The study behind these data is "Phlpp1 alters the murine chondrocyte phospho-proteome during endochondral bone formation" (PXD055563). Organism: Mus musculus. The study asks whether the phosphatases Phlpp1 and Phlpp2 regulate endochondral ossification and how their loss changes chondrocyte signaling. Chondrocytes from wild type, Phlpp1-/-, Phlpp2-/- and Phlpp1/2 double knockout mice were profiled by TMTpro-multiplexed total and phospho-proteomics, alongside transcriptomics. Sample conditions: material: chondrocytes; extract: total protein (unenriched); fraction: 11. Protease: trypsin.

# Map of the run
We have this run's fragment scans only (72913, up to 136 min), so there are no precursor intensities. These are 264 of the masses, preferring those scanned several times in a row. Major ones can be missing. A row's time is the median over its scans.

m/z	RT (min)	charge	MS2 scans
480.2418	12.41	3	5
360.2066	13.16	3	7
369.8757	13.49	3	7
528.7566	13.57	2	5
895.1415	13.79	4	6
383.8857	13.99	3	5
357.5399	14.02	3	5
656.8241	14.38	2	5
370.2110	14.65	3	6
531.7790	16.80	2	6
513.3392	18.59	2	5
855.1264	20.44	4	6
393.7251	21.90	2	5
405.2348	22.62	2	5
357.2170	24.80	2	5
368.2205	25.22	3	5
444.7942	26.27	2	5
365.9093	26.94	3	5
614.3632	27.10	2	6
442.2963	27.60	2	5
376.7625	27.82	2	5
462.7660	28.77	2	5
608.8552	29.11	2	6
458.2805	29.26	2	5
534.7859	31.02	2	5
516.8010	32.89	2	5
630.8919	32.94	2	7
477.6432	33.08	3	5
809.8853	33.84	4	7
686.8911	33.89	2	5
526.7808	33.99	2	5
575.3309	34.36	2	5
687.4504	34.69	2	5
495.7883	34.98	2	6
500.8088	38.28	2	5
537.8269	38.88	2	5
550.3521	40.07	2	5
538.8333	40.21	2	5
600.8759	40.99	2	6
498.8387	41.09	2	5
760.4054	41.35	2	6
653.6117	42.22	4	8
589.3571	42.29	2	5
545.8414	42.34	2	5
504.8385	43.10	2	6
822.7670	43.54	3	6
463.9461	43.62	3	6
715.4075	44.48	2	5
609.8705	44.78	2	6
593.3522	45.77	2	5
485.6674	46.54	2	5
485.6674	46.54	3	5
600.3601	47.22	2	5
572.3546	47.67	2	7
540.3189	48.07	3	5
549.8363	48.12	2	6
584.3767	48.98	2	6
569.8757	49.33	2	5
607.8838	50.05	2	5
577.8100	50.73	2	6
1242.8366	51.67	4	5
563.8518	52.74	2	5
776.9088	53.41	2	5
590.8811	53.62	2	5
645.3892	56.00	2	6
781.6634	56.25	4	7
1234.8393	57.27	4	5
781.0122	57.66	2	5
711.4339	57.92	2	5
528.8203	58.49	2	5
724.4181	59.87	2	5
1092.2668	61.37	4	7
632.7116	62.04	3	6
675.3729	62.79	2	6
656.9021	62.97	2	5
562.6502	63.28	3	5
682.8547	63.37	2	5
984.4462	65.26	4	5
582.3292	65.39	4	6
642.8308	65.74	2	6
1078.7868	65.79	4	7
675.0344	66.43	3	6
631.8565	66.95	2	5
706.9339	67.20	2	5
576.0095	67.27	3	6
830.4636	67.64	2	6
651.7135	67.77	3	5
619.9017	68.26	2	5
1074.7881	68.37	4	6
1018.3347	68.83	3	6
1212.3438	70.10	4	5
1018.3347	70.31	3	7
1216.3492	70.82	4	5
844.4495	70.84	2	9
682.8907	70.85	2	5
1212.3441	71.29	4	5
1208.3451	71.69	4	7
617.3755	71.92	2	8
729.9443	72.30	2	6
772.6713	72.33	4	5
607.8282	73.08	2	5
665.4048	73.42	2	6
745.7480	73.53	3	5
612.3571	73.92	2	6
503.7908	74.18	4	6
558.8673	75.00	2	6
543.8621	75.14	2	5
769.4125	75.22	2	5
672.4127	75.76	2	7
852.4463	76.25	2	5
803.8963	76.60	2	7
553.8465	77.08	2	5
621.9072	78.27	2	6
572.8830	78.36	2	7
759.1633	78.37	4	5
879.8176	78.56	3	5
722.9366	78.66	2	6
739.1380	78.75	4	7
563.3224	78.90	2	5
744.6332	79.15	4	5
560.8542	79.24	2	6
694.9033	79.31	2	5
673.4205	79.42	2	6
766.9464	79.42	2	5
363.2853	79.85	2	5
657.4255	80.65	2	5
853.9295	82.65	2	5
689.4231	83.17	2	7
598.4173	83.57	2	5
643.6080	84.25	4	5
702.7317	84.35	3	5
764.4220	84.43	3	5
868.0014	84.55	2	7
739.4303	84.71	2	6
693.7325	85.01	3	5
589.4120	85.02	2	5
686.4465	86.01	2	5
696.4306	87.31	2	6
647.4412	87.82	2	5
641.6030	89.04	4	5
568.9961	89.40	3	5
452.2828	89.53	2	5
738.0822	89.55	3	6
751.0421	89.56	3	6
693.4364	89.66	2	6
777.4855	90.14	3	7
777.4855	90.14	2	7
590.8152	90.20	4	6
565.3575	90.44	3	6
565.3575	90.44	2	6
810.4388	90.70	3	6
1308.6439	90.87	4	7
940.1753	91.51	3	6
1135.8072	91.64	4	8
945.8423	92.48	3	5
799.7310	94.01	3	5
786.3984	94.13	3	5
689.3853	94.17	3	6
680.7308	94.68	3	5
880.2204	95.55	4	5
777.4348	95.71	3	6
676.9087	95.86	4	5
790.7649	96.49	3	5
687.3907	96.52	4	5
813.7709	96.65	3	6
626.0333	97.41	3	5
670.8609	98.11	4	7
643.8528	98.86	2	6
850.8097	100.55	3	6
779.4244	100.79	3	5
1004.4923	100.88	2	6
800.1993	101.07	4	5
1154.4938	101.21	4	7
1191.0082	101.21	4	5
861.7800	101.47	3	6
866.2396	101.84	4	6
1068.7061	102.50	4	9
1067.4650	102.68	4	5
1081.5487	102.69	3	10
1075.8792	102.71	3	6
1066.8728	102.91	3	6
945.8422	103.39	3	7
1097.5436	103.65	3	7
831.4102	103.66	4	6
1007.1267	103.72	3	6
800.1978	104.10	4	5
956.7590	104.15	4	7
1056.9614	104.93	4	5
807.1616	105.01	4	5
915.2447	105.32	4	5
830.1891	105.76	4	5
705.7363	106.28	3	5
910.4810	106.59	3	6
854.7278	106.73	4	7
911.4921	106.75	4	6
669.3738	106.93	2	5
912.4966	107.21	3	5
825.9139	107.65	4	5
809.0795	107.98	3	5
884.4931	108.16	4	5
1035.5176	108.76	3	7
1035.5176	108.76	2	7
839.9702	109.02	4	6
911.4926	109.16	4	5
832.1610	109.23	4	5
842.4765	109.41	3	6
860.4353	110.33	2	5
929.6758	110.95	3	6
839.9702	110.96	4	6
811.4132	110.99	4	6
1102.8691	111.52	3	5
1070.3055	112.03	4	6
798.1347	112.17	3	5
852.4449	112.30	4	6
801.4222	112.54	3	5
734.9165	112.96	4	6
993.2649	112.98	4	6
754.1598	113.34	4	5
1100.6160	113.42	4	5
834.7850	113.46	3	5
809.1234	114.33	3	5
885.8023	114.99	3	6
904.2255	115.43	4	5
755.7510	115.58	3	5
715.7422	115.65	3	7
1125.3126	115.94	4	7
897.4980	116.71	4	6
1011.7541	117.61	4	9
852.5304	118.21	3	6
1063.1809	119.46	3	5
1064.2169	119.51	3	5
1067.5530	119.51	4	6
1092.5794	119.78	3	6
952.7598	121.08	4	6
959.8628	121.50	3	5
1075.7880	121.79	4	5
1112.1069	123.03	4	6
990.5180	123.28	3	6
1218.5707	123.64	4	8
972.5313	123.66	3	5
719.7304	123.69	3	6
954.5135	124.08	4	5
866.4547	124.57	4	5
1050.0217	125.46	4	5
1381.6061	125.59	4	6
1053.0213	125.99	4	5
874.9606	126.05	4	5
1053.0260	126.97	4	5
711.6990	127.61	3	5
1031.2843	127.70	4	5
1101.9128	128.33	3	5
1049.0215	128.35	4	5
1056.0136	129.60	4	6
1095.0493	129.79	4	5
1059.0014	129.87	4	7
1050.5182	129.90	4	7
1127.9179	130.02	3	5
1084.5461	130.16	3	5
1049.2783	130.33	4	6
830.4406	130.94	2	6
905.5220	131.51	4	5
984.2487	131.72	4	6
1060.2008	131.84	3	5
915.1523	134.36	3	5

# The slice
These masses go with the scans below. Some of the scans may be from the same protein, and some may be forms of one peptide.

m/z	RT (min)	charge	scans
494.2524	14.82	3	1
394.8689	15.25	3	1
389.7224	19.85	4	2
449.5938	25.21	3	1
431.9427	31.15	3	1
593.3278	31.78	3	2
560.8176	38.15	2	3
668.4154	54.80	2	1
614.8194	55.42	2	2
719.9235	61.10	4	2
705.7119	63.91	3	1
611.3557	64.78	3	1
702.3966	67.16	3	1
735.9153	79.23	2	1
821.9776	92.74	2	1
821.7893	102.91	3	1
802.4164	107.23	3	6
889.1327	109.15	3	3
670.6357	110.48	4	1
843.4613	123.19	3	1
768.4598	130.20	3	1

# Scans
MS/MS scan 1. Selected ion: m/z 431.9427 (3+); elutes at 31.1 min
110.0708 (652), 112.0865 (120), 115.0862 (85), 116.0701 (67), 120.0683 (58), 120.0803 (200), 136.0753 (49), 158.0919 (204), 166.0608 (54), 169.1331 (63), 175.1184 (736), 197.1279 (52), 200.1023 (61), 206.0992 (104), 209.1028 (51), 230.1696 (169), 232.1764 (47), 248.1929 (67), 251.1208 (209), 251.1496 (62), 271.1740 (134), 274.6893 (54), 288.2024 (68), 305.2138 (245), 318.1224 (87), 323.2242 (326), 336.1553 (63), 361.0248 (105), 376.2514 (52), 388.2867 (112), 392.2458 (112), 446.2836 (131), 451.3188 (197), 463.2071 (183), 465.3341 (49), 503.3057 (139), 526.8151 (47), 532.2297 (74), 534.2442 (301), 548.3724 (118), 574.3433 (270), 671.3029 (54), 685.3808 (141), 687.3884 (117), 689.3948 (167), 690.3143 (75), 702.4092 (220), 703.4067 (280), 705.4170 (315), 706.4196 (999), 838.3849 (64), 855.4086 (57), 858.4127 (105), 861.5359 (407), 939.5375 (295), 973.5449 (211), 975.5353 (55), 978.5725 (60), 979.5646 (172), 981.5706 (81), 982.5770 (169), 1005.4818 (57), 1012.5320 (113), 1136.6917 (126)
ID: none found

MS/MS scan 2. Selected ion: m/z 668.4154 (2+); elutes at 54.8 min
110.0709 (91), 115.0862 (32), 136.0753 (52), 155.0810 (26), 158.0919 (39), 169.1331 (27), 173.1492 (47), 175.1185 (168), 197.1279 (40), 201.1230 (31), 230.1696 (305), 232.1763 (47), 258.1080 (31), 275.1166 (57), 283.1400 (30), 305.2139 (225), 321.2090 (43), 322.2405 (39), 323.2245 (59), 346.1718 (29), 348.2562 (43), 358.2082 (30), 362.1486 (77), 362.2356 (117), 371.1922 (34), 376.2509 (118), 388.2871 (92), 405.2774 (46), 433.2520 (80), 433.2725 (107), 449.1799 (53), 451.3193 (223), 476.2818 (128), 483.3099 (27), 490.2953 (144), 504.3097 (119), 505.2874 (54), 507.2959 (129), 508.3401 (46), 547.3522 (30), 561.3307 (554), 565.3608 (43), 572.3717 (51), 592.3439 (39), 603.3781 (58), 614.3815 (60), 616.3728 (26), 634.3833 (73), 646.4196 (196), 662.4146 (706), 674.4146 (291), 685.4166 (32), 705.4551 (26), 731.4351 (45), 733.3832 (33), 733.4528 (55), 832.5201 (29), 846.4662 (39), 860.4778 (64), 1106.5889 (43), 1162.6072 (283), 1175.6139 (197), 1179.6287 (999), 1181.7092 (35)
ID: (tmtpro)-GAAGIPGGK(tmtpro)
Confidence in the match: high, 99%
Next best: none close
Peak identities:
305.21 → cleaved tag
362.24 → b(1)
405.28 → a(2)
433.27 → b(2)
451.32 → y(1)
504.31 → b(3)
508.34 → y(2)
547.35 → y(3)-H2O
561.33 → b(4)
565.36 → y(3)
646.42 → a(5)
662.41 → y(4)
674.41 → b(5)
832.52 → y(6)

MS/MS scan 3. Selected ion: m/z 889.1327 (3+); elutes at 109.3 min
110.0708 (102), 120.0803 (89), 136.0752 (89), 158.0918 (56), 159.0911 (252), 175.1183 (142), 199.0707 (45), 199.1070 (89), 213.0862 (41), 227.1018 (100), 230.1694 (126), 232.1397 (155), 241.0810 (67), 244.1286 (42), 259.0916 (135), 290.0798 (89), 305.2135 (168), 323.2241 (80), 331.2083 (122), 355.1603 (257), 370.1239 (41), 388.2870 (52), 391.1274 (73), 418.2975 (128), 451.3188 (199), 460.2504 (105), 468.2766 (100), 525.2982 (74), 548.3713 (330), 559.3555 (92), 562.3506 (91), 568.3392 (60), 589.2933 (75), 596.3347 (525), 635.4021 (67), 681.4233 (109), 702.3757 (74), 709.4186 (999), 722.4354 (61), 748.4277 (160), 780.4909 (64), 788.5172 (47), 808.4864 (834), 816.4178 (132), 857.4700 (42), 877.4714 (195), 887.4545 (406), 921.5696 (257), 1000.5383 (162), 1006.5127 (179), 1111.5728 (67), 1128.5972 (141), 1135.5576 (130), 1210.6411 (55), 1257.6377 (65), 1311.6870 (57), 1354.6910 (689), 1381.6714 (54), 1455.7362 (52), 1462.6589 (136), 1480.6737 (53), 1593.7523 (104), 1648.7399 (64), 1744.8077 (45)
ID: (tmtpro)-YGALVIC(cam)ETPEQIANLEEVGR
Confidence in the match: high, 99%
Next best: none close
Peak identities:
136.08 → Imm-Y
158.09 → y(1)-NH3
175.12 → y(1)
199.11 → int TP
227.10 → int PE
232.14 → y(2)
241.08 → int EE-H2O
259.09 → int EE
290.08 → int C(cam)E
305.21 → cleaved tag
331.21 → y(3)
355.16 → int PEQ
391.13 → int C(cam)ET
460.25 → y(4)
468.28 → b(1)
525.30 → b(2)
568.34 → a(3)
589.29 → y(5)
596.33 → b(3)
681.42 → a(4)
702.38 → y(6)
709.42 → b(4)
780.49 → a(5)
808.49 → b(5)
816.42 → y(7)
887.45 → y(8)
921.57 → b(6)
1000.54 → y(9)
1111.57 → y(10)-NH3
1128.60 → y(10)
1210.64 → b(8)
1257.64 → y(11)
1311.69 → b(9)
1354.69 → y(12)
1455.74 → y(13)
1744.81 → y(15)

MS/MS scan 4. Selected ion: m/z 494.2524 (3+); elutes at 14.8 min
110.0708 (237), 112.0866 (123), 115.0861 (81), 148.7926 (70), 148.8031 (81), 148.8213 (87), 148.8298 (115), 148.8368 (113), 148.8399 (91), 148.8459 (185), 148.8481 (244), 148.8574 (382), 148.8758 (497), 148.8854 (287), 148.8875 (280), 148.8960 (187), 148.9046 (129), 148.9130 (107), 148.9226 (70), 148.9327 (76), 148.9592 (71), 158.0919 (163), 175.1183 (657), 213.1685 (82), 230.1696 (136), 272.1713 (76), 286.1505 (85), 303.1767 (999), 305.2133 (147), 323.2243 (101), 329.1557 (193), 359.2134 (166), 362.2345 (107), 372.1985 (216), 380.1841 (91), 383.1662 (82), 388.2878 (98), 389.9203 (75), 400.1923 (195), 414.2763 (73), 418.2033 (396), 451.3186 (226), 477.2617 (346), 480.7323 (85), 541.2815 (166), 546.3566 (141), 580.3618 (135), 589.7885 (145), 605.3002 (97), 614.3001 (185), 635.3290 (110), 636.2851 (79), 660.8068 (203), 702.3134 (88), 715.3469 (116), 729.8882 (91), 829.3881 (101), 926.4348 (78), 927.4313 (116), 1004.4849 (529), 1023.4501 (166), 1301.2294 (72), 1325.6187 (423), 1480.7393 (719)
ID: (tmtpro)-GDTGNTGRDGAR
Confidence in the match: high, 99%
Next best: none close
Peak identities:
112.09 → Imm-R-NH3
158.09 → y(1)-NH3
175.12 → y(1)
286.15 → y(3)-NH3
303.18 → y(3)
305.21 → cleaved tag
329.16 → int GRD
362.23 → b(1)
400.19 → y(4)-H2O
418.20 → y(4)
477.26 → b(2)
589.79 → b(9)++
614.30 → y(6)-NH3
635.33 → b(4)
715.35 → y(7)-NH3
829.39 → y(8)-NH3
1004.48 → y(10)
1480.74 → p

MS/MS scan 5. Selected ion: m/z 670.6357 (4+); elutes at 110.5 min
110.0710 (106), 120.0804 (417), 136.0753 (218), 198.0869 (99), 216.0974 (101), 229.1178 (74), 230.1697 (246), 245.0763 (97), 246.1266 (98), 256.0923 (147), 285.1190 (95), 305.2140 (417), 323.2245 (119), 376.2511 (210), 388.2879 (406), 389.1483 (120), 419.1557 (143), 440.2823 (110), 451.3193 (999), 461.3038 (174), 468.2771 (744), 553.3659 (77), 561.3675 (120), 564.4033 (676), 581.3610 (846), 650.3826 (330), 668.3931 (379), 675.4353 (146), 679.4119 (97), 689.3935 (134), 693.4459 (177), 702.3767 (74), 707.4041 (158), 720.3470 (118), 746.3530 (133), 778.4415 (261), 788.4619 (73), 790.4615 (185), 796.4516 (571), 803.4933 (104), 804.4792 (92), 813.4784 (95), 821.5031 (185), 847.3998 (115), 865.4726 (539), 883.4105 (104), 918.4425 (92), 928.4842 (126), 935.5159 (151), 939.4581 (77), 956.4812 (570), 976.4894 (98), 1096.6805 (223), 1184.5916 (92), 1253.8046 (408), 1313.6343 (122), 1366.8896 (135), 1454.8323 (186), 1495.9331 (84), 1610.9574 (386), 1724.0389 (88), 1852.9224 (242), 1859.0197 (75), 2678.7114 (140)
ID: (tmtpro)-YISQC(cam)IDEIK(tmtpro)QELK(tmtpro)
Confidence in the match: high, 99%
Next best: none close
Peak identities:
136.08 → Imm-Y
198.09 → int SQ-H2O
216.10 → int SQ
229.12 → int ID
245.08 → int DE
305.21 → cleaved tag
389.15 → int C(cam)ID
440.28 → a(1)
451.32 → y(1)
468.28 → b(1)
553.37 → a(2)
561.37 → int K(tmtpro)Q
564.40 → y(2)
581.36 → b(2)
650.38 → b(3)-H2O
668.39 → b(3)
675.44 → y(3)-H2O
693.45 → y(3)
778.44 → b(4)-H2O
790.46 → int DEIK(tmtpro)
796.45 → b(4)
803.49 → y(4)-H2O
804.48 → y(4)-NH3
821.50 → y(4)
928.48 → a(5)
939.46 → b(5)-NH3
956.48 → b(5)
1184.59 → b(7)
1253.80 → y(5)
1313.63 → b(8)
1366.89 → y(6)
1495.93 → y(7)
1610.96 → y(8)
1724.04 → y(9)
1859.02 → b(10)

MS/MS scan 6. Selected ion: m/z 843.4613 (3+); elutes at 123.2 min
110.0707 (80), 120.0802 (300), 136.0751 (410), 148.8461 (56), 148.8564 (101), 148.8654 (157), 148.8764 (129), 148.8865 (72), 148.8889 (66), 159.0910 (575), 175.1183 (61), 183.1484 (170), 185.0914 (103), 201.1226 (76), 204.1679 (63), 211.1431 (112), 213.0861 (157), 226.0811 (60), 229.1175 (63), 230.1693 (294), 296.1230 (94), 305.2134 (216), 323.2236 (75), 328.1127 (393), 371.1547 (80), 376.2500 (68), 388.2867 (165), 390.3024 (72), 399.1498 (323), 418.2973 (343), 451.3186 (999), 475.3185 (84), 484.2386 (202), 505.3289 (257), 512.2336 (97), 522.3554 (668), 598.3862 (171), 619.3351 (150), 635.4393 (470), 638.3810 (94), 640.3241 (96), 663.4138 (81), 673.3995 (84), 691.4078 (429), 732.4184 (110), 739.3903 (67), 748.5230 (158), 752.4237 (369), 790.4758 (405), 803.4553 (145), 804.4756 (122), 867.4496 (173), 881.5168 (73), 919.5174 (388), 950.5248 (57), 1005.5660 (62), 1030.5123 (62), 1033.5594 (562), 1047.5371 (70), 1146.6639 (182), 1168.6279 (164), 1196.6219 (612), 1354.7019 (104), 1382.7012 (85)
ID: (tmtpro)-LSWVENYWPDDALLAK(tmtpro)
Confidence in the match: high, 99%
Next best: none close
Peak identities:
136.08 → Imm-Y
159.09 → Imm-W
185.09 → int PD-CO
201.12 → int VE-CO
213.09 → int PD
229.12 → int VE
305.21 → cleaved tag
328.11 → int PDD
390.30 → a(1)
399.15 → int PDDA
418.30 → b(1)
451.32 → y(1)
505.33 → b(2)
512.23 → int PDDAL
522.36 → y(2)
635.44 → y(3)
663.41 → a(3)
673.40 → b(3)-H2O
691.41 → b(3)
748.52 → y(4)
790.48 → b(4)
919.52 → b(5)
1005.57 → a(6)
1033.56 → b(6)
1146.66 → y(8)
1168.63 → a(7)
1196.62 → b(7)
1354.70 → a(8)
1382.70 → b(8)

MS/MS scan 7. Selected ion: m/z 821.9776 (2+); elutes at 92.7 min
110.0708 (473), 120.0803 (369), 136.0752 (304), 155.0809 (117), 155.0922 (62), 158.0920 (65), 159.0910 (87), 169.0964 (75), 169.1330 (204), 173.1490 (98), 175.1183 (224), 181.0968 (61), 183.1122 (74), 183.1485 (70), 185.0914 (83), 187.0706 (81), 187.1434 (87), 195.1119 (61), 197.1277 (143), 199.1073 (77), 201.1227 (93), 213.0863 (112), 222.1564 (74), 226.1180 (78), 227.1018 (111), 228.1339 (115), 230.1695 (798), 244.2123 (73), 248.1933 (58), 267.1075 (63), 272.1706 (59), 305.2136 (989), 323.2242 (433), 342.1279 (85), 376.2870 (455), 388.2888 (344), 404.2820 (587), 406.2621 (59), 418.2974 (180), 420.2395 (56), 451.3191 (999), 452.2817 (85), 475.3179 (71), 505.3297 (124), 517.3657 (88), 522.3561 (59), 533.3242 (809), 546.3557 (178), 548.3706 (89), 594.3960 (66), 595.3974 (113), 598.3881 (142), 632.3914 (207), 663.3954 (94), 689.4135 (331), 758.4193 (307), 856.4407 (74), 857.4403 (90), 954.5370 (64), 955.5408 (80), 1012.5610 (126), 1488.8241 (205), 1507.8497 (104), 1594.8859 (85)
ID: (tmtpro)-VEVGPVC(cam)FK(tmtpro)
Confidence in the match: high, 99%
Next best: none close
Peak identities:
120.08 → Imm-F
305.21 → cleaved tag
376.29 → a(1)
404.28 → b(1)
451.32 → y(1)
505.33 → a(2)
533.32 → b(2)
598.39 → y(2)
632.39 → b(3)
689.41 → b(4)
758.42 → y(3)
954.54 → y(5)

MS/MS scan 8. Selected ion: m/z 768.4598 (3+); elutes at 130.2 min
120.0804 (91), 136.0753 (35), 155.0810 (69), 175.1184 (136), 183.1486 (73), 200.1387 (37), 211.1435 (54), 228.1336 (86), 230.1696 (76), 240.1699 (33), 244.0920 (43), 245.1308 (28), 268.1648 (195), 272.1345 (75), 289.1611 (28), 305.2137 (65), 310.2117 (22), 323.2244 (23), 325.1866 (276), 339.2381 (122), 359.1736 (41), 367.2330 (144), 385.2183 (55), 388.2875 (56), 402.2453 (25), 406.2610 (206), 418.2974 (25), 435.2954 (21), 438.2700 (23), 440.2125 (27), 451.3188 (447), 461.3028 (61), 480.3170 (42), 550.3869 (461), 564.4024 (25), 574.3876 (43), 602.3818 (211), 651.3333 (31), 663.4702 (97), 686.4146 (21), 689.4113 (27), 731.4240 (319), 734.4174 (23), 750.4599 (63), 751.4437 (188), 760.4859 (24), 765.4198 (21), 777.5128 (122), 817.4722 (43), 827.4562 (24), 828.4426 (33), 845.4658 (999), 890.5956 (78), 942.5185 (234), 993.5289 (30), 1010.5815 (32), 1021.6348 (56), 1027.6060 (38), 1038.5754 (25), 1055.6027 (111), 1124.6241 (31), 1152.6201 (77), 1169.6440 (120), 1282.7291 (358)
ID: (tmtpro)-TPVENPLNIMLNIVK(tmtpro)
Confidence in the match: high, 99%
Next best: none close
Peak identities:
183.15 → int PL-CO
200.14 → int LN-CO
211.14 → int PL
228.13 → int LN
244.09 → int EN
245.13 → int IM
305.21 → cleaved tag
325.19 → int NPL
359.17 → int NIM
406.26 → b(1)
438.27 → int PLNI
440.21 → int PVEN
451.32 → y(1)
550.39 → y(2)
574.39 → a(3)
602.38 → b(3)
663.47 → y(3)
731.42 → b(4)
760.49 → y(4)-NH3
777.51 → y(4)
817.47 → a(5)
827.46 → b(5)-H2O
828.44 → b(5)-NH3
845.47 → b(5)
890.60 → y(5)
942.52 → b(6)
1021.63 → y(6)
1027.61 → a(7)
1038.58 → b(7)-NH3
1055.60 → b(7)
1152.62 → b(8)-NH3
1169.64 → b(8)
1282.73 → b(9)

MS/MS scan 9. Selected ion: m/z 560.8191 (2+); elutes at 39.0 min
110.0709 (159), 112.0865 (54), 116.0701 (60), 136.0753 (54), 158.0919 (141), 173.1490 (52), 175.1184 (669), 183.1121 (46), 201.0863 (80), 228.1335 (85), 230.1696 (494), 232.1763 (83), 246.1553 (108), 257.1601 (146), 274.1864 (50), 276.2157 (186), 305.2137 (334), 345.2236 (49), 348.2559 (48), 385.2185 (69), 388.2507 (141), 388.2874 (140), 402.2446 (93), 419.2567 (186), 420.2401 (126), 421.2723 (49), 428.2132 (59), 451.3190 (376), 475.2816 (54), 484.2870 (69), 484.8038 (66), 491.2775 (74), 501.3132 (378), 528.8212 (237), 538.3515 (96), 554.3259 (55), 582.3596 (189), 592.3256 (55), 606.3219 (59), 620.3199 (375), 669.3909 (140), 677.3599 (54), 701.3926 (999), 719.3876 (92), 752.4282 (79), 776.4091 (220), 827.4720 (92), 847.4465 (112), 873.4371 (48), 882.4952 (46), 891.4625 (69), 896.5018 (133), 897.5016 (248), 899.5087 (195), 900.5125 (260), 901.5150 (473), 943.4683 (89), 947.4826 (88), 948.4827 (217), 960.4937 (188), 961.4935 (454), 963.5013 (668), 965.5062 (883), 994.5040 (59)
ID: (tmtpro)-DAEVGAVR
Confidence in the match: high, 99%
Next best: none close
Peak identities:
112.09 → Imm-R-NH3
158.09 → y(1)-NH3
175.12 → y(1)
228.13 → int VGA
257.16 → y(2)-NH3
274.19 → y(2)
305.21 → cleaved tag
345.22 → y(3)
385.22 → y(4)-NH3
402.24 → y(4)
420.24 → b(1)
484.29 → y(5)-NH3
491.28 → b(2)
501.31 → y(5)
592.33 → a(3)
620.32 → b(3)
701.39 → y(7)
719.39 → b(4)
776.41 → b(5)
847.45 → b(6)

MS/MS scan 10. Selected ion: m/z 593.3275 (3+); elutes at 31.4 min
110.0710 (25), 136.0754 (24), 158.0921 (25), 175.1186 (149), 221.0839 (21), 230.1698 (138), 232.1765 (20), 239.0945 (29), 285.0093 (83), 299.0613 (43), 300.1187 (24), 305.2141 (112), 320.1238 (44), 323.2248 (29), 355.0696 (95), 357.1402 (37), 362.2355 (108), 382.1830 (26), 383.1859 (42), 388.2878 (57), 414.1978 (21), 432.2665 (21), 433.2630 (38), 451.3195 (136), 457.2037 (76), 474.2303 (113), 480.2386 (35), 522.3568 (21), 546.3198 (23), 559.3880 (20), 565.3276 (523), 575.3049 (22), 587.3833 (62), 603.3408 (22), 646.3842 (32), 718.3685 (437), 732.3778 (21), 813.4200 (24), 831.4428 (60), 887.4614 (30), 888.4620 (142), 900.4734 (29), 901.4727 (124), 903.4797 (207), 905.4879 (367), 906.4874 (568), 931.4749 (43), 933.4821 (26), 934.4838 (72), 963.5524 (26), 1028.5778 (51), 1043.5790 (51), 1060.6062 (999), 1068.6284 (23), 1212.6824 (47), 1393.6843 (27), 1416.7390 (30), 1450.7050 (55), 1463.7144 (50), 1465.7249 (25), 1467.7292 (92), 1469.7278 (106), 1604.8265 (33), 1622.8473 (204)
ID: (tmtpro)-GPSGDPGK(tmtpro)P(ox)GER
Confidence in the match: medium, 70%
Next best: none close
Peak identities:
158.09 → y(1)-NH3
175.12 → y(1)
300.12 → int P(ox)GE
305.21 → cleaved tag
357.14 → int PSGD
362.24 → b(1)
457.20 → y(4)-NH3
474.23 → y(4)
546.32 → b(3)
587.38 → int PGK(tmtpro)
603.34 → b(4)
718.37 → b(5)
963.55 → y(6)
1043.58 → y(7)-NH3
1060.61 → y(7)
1416.74 → y(11)

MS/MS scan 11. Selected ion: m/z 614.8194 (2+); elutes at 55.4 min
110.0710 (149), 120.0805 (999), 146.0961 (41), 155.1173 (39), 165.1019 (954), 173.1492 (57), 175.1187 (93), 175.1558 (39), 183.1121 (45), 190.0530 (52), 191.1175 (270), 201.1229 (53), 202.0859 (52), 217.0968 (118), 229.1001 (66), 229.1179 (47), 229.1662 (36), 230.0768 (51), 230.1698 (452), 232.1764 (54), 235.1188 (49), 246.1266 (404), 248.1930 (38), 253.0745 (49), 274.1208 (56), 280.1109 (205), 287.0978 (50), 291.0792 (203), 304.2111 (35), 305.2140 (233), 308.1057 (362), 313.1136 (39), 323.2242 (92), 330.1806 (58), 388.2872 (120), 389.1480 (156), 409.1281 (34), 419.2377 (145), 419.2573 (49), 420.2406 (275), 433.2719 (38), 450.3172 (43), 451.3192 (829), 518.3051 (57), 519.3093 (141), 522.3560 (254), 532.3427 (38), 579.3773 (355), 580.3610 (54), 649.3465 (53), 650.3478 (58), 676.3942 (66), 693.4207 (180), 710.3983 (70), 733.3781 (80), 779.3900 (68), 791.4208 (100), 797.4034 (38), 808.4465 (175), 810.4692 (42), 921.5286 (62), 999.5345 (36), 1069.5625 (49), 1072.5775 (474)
ID: (ac)-M(ox)AQFGGQK(tmtpro)
Confidence in the match: high, 98%
Next best: none close
Peak identities:
120.08 → Imm-F
190.05 → b(1)
305.21 → cleaved tag
389.15 → b(3)
451.32 → y(1)
579.38 → y(2)
676.39 → y(4)-NH3
693.42 → y(4)

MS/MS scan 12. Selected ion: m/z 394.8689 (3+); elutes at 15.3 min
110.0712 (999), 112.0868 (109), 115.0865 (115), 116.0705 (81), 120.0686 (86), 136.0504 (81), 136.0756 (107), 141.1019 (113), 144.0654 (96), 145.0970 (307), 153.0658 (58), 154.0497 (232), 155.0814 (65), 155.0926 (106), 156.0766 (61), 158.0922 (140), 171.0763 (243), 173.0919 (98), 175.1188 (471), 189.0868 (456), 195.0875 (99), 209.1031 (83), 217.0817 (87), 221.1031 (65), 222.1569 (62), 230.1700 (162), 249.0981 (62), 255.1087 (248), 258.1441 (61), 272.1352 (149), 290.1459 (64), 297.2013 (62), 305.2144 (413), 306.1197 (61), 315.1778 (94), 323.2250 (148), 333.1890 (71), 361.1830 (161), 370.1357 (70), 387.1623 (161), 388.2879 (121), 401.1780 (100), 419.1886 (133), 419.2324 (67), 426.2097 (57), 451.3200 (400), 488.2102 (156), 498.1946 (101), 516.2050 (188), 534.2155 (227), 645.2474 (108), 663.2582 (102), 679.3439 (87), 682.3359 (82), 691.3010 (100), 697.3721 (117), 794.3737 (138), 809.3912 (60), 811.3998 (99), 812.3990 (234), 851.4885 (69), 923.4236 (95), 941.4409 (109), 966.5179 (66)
ID: SEDRDEK(tmtpro)
Confidence in the match: low, 60%
Next best: none close
Peak identities:
112.09 → Imm-R-NH3
189.09 → a(2)
217.08 → b(2)
305.21 → cleaved tag
451.32 → y(1)
488.21 → b(4)
851.49 → y(4)
966.52 → y(5)

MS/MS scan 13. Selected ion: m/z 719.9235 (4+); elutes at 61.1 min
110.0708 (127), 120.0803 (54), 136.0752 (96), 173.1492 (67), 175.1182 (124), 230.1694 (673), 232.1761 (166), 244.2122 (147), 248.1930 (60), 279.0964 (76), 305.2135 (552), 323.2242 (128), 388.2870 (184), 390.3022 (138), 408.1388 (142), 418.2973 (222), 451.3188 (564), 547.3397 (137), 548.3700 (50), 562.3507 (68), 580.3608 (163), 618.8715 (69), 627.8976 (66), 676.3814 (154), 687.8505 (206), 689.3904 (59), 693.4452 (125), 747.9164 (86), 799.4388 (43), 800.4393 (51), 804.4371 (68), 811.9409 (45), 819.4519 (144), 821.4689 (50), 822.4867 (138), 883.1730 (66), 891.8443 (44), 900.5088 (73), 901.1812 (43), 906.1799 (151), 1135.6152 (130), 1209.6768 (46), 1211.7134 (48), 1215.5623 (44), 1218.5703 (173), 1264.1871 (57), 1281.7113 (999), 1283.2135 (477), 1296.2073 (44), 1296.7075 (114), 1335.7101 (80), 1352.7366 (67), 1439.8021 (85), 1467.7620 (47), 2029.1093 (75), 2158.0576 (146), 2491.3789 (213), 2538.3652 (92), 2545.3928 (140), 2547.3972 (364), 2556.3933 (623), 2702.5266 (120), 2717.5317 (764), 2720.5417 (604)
ID: (tmtpro)-IEEQK(tmtpro)EEQK(tmtpro)ELEK(tmtpro)
Confidence in the match: high, 99%
Next best: none close
Peak identities:
305.21 → cleaved tag
390.30 → a(1)
418.30 → b(1)
451.32 → y(1)
547.34 → b(2)
562.35 → y(2)-H2O
580.36 → y(2)
618.87 → b(5)++
627.90 → y(5)++
676.38 → b(3)
693.45 → y(3)
747.92 → b(7)++
804.44 → b(4)
811.94 → b(8)++
822.49 → y(4)

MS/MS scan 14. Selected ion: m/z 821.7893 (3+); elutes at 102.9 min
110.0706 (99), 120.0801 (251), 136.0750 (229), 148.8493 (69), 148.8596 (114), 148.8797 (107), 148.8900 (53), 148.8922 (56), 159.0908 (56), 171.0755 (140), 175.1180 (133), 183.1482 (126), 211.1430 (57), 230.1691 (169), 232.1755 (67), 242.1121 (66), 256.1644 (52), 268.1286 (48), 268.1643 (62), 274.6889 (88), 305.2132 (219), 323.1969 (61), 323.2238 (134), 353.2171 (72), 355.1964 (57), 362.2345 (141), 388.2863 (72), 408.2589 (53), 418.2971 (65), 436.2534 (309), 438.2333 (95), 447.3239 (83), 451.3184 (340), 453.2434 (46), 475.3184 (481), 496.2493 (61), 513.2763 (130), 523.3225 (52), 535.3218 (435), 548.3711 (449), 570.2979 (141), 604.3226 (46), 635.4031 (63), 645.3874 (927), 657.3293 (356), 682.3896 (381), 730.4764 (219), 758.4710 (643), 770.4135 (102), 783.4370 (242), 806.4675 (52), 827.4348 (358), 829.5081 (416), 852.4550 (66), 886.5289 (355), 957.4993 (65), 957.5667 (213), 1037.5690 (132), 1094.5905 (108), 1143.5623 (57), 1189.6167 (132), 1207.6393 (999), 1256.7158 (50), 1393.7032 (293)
ID: (tmtpro)-GLP(ox)GIAGALGEP(ox)GPLGISGPP(ox)GAR
Confidence in the match: medium, 70%
Next best: none close
Peak identities:
171.08 → int P(ox)G
175.12 → y(1)
183.15 → int PL-CO
211.14 → int PL
242.11 → int SGP
268.13 → int P(ox)GP
268.16 → int GPL
305.21 → cleaved tag
355.20 → int P(ox)GIA
362.23 → b(1)
438.23 → int P(ox)GPLG
447.32 → a(2)
475.32 → b(2)
496.25 → y(5)-NH3
513.28 → y(5)
570.30 → y(6)
604.32 → y(13)++
645.39 → b(4)
657.33 → y(7)
730.48 → a(5)
758.47 → b(5)
770.41 → y(8)
827.43 → y(9)
829.51 → b(6)
886.53 → b(7)
957.57 → b(8)
1037.57 → y(11)
1094.59 → y(12)
1207.64 → y(13)
1256.72 → b(11)
1393.70 → y(15)

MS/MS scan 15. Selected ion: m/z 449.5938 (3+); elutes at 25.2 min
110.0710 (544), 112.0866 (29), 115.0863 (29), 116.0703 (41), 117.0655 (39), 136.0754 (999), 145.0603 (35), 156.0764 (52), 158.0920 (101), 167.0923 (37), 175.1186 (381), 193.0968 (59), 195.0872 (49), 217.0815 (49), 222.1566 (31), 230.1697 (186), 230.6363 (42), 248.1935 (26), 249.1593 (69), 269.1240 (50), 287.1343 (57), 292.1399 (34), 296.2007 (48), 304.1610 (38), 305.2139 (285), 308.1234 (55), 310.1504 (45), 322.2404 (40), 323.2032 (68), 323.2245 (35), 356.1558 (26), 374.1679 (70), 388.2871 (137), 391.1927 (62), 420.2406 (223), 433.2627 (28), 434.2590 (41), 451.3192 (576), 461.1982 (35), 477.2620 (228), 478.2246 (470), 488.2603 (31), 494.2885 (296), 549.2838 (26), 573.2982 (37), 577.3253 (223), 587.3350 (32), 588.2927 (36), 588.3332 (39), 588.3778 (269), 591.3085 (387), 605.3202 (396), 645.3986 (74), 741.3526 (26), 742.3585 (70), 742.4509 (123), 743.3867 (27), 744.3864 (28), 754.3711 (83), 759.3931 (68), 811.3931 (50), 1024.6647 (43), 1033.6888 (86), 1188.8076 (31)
ID: (tmtpro)-DGQPGHK(tmtpro)
Confidence in the match: high, 99%
Next best: none close
Peak identities:
110.07 → Imm-H
292.14 → int PGH
305.21 → cleaved tag
323.20 → y(3)++
420.24 → b(1)
451.32 → y(1)
477.26 → b(2)
577.33 → a(3)
588.29 → b(3)-NH3
588.38 → y(2)
605.32 → b(3)
645.40 → y(3)
742.45 → y(4)
759.39 → b(5)

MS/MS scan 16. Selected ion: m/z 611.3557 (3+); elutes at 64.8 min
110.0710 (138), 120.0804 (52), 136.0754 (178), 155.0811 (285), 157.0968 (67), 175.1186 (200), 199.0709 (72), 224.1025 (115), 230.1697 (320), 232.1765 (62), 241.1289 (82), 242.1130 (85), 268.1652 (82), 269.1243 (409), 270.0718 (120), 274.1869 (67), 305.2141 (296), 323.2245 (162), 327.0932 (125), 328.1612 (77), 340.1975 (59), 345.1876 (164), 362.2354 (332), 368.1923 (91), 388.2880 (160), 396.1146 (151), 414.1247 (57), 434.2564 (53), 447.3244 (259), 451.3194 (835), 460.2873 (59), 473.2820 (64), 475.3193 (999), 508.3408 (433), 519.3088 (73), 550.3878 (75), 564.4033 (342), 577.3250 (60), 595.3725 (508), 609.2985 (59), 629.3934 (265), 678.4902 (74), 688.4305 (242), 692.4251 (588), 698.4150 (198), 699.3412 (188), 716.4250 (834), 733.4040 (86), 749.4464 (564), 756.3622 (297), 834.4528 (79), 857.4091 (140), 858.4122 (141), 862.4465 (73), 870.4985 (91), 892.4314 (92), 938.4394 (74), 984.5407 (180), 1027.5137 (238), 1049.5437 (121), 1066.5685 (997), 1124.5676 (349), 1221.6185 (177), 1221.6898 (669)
ID: (tmtpro)-GLPGSPGNVGPSGK(tmtpro)
Confidence in the match: high, 99%
Next best: none close
Peak identities:
155.08 → int PG
157.10 → int VG
224.10 → int PGS-H2O
242.11 → int PGS
268.17 → int LPG
269.12 → int PGN
305.21 → cleaved tag
328.16 → int GNVG
362.24 → b(1)
368.19 → int PGNV
447.32 → a(2)
451.32 → y(1)
475.32 → b(2)
508.34 → y(2)
595.37 → y(3)
629.39 → b(4)
688.43 → a(5)
692.43 → y(4)
698.42 → b(5)-H2O
716.43 → b(5)
749.45 → y(5)
870.50 → b(7)
984.54 → b(8)

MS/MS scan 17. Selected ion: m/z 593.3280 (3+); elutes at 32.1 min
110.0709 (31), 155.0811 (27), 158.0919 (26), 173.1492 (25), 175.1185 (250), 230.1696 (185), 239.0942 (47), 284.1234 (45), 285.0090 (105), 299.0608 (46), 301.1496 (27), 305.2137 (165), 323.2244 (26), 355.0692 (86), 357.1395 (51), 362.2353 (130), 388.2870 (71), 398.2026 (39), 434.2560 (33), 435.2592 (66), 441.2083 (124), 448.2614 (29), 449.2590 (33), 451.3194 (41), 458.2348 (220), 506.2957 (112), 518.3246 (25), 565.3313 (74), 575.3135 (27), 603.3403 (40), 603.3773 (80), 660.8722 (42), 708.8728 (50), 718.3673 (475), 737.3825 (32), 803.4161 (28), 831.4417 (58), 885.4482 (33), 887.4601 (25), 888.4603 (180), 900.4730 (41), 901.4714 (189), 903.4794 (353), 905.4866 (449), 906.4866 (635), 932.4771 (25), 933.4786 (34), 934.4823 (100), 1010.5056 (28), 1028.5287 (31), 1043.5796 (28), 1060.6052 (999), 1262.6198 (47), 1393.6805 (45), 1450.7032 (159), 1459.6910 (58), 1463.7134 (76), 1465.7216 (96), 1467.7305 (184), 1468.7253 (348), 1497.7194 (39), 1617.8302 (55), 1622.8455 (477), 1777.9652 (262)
ID: (tmtpro)-GPSGDP(ox)GK(tmtpro)PGER
Confidence in the match: low, 40%
Next best: none close
Peak identities:
158.09 → y(1)-NH3
175.12 → y(1)
284.12 → int PGE
305.21 → cleaved tag
357.14 → int PSGD
362.24 → b(1)
441.21 → y(4)-NH3
458.23 → y(4)
518.32 → a(3)
603.34 → b(4)
603.38 → int P(ox)GK(tmtpro)
660.87 → b(8)++
708.87 → y(11)++
718.37 → b(5)
1043.58 → y(7)-NH3
1060.61 → y(7)
1777.97 → p

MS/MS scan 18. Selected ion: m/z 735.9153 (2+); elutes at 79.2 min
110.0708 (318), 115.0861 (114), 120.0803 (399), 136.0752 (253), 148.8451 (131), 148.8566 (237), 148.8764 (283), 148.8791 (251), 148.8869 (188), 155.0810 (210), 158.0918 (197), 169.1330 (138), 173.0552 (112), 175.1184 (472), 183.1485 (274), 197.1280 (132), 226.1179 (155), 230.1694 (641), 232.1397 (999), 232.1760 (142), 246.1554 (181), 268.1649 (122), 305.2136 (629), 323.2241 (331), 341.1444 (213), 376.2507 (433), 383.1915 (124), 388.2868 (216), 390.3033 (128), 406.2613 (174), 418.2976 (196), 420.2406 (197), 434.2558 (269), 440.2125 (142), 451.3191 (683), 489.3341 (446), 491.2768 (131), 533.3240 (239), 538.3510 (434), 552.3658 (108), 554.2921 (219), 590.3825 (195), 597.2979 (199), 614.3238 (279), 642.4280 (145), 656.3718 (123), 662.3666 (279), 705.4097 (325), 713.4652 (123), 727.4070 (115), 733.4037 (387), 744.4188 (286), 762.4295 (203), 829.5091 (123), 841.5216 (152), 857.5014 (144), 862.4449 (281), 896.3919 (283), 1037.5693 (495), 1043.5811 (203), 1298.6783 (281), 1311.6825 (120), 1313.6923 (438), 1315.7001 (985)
ID: (tmtpro)-EGPVGLPGIDGR
Confidence in the match: high, 99%
Next best: none close
Peak identities:
158.09 → y(1)-NH3
175.12 → y(1)
232.14 → y(2)
268.16 → int GLP
305.21 → cleaved tag
383.19 → int PGID
406.26 → a(1)
434.26 → b(1)
440.21 → int PGIDG
491.28 → b(2)
597.30 → y(6)-NH3
614.32 → y(6)
727.41 → y(7)
744.42 → b(5)
829.51 → a(6)
857.50 → b(6)
1037.57 → y(11)

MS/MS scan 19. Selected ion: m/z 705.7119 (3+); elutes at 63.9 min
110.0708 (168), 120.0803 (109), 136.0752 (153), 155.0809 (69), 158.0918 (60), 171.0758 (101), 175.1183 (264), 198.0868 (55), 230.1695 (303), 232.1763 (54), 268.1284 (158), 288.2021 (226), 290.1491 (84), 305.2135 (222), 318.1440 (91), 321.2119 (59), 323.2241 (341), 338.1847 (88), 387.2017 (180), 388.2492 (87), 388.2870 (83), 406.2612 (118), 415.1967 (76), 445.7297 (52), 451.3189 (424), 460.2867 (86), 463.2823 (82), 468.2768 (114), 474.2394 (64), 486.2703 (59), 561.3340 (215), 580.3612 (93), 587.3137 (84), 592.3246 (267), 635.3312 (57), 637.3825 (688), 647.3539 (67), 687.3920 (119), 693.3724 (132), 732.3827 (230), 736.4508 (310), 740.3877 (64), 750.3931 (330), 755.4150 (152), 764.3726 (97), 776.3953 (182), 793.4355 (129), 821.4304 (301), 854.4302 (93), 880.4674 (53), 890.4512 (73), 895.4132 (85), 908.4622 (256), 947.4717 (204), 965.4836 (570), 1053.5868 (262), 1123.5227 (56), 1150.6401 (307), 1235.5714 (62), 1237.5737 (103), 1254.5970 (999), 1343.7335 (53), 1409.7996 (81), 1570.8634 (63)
ID: (tmtpro)-TGETGASGPP(ox)GFVGEK(tmtpro)
Confidence in the match: medium, 70%
Next best: none close
Peak identities:
120.08 → Imm-F
155.08 → int GP
171.08 → int P(ox)G
268.13 → int GPP(ox)
305.21 → cleaved tag
318.14 → int P(ox)GF
406.26 → b(1)
415.20 → int PP(ox)GF
451.32 → y(1)
463.28 → b(2)
580.36 → y(2)
592.32 → b(3)
637.38 → y(3)
693.37 → b(4)
732.38 → b(5)-H2O
736.45 → y(4)
750.39 → b(5)
793.44 → a(6)
821.43 → b(6)
880.47 → a(7)
890.45 → b(7)-H2O
908.46 → b(7)
947.47 → b(8)-H2O
965.48 → b(8)
1053.59 → y(7)
1150.64 → y(8)

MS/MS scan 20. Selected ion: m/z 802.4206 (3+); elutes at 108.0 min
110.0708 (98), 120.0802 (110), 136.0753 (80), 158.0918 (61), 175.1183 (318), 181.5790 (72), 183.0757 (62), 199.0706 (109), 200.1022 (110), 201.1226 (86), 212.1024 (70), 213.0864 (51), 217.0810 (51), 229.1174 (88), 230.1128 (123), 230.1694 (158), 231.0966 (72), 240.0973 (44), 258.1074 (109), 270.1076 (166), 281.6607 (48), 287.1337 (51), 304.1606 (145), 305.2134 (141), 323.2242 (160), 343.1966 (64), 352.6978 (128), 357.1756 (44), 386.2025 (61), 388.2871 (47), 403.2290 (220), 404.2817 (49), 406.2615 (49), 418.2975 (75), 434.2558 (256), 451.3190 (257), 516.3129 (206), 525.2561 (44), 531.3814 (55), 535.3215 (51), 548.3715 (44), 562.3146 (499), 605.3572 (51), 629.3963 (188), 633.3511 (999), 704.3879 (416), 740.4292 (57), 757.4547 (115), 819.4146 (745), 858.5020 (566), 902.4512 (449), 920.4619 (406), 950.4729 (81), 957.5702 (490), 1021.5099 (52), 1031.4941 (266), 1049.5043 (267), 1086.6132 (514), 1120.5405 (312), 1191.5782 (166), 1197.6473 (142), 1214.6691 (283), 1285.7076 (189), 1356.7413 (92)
ID: (tmtpro)-EQAADTEAAQEVTQLLVER
Confidence in the match: high, 99%
Next best: none close
Peak identities:
158.09 → y(1)-NH3
175.12 → y(1)
199.07 → int DT-H2O
200.10 → int QA
201.12 → int VT
212.10 → int TQ-H2O
213.09 → int TE-H2O
217.08 → int DT
229.12 → int EV
230.11 → int TQ
231.10 → int TE
240.10 → int QE-H2O
258.11 → int QE
287.13 → y(2)-NH3
304.16 → y(2)
305.21 → cleaved tag
343.20 → int TQL
357.18 → int QEV
386.20 → y(3)-NH3
403.23 → y(3)
406.26 → a(1)
434.26 → b(1)
516.31 → y(4)
562.31 → b(2)
605.36 → a(3)
629.40 → y(5)
633.35 → b(3)
704.39 → b(4)
740.43 → y(6)-NH3
757.45 → y(6)
819.41 → b(5)
858.50 → y(7)
902.45 → b(6)-H2O
920.46 → b(6)
957.57 → y(8)
1021.51 → a(7)
1031.49 → b(7)-H2O
1049.50 → b(7)
1086.61 → y(9)
1120.54 → b(8)
1191.58 → b(9)
1197.65 → y(10)-NH3
1214.67 → y(10)
1285.71 → y(11)
1356.74 → y(12)

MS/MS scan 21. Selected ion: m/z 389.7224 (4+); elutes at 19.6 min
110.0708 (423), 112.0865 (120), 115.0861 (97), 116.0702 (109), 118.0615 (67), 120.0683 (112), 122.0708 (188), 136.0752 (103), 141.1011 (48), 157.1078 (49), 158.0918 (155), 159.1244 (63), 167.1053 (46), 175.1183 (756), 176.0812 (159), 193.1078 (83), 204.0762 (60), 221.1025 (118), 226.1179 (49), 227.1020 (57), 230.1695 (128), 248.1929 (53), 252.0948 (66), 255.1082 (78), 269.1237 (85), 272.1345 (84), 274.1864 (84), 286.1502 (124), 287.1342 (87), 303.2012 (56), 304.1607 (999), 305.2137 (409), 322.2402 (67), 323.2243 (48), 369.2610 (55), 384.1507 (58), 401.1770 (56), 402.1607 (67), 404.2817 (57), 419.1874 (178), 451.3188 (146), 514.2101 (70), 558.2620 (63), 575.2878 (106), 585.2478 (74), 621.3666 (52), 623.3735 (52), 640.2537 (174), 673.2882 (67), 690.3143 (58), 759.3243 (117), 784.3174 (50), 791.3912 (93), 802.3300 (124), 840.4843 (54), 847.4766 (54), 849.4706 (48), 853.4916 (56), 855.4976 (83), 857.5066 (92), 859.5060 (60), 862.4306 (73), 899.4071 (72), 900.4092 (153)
ID: (tmtpro)-K(tmtpro)EDRDER
Confidence in the match: high, 99%
Next best: none close
Peak identities:
112.09 → Imm-R-NH3
157.11 → y(1)-H2O
158.09 → y(1)-NH3
175.12 → y(1)
286.15 → y(2)-H2O
287.13 → y(2)-NH3
304.16 → y(2)
305.21 → cleaved tag
369.26 → b(1)++
401.18 → y(3)-H2O
402.16 → y(3)-NH3
419.19 → y(3)
558.26 → y(4)-NH3
575.29 → y(4)
673.29 → y(5)-NH3
690.31 → y(5)
802.33 → y(6)-NH3

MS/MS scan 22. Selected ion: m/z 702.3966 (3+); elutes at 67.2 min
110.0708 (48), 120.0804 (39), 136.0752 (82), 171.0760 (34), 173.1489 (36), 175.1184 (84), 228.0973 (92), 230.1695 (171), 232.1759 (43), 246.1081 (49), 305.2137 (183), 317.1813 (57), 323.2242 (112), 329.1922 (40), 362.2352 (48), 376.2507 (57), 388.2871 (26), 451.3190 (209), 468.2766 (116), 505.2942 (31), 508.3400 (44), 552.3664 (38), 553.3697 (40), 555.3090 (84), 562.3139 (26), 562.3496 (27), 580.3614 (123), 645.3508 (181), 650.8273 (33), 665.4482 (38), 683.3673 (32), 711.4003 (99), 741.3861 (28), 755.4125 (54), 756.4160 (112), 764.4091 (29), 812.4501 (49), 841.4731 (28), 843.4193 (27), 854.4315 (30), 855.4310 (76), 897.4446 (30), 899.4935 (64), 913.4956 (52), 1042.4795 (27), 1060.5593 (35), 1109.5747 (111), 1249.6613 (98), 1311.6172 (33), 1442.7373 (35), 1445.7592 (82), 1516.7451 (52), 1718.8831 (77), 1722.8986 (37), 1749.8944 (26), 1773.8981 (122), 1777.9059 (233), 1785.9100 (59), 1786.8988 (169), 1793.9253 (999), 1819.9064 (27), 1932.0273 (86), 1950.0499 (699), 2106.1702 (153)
ID: (tmtpro)-AEGTTYRDELLTK(tmtpro)
Confidence in the match: fairly high, 90%
Next best: none close
Peak identities:
136.08 → Imm-Y
305.21 → cleaved tag
376.25 → b(1)
451.32 → y(1)
505.29 → b(2)
552.37 → y(2)
562.31 → b(3)
645.35 → b(4)-H2O
665.45 → y(3)
764.41 → b(5)

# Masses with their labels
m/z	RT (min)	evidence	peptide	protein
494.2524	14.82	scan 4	(tmtpro)-GDTGNTGRDGAR	Col1a2
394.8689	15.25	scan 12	SEDRDEK(tmtpro) (uncertain)	Ccar1, if the peptide is right
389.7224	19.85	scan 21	(tmtpro)-K(tmtpro)EDRDER	Ccar1
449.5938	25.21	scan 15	(tmtpro)-DGQPGHK(tmtpro)	Col1a2
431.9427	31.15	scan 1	unlabelled	-
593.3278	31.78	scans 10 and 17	(tmtpro)-GPSGDPGK(tmtpro)P(ox)GER (uncertain)	Col1a2, if the peptide is right
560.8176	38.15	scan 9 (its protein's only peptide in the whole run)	(tmtpro)-DAEVGAVR	Tapbpl (rests on one peptide)
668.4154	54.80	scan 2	(tmtpro)-GAAGIPGGK(tmtpro)	Col1a2
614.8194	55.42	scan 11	(ac)-M(ox)AQFGGQK(tmtpro)	Ccar1
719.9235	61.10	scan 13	(tmtpro)-IEEQK(tmtpro)EEQK(tmtpro)ELEK(tmtpro)	Ccar1
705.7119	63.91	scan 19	(tmtpro)-TGETGASGPP(ox)GFVGEK(tmtpro) (uncertain)	Col1a2, if the peptide is right
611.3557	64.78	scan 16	(tmtpro)-GLPGSPGNVGPSGK(tmtpro)	Col1a2
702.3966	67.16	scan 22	(tmtpro)-AEGTTYRDELLTK(tmtpro)	Ap3d1
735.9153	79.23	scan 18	(tmtpro)-EGPVGLPGIDGR	Col1a2
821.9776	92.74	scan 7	(tmtpro)-VEVGPVC(cam)FK(tmtpro)	Col1a2
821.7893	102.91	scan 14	(tmtpro)-GLP(ox)GIAGALGEP(ox)GPLGISGPP(ox)GAR (uncertain)	Col1a2, if the peptide is right
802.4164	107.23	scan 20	(tmtpro)-EQAADTEAAQEVTQLLVER	Ap3d1
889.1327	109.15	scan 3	(tmtpro)-YGALVIC(cam)ETPEQIANLEEVGR	Tsfm
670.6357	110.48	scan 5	(tmtpro)-YISQC(cam)IDEIK(tmtpro)QELK(tmtpro)	Ap3d1
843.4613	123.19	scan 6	(tmtpro)-LSWVENYWPDDALLAK(tmtpro)	Phf2
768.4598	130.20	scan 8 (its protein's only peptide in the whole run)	(tmtpro)-TPVENPLNIMLNIVK(tmtpro)	Pcf11 (rests on one peptide)

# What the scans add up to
- Scans 2, 4, 7, 15, 16 and 18: 6 peptides of Collagen alpha-2(I) chain (Col1a2, Q01149). These scans cover residues 457-482, 652-660, 670-681, 945-951 and 1364-1372 of its 1372 residues. Scans 10, 14, 17 and 19 may belong here too.
- Scans 5, 20 and 22: 3 peptides of AP-3 complex subunit delta-1 (Ap3d1, O54774). These scans cover residues 35-48, 387-399 and 538-556 of its 1199 residues.
- Scans 11, 13 and 21: 3 peptides of Cell division cycle and apoptosis regulator protein 1 (Ccar1, Q8CH18). These scans cover residues 1-8, 669-681 and 836-842 of its 1146 residues. Scan 12 may belong here too.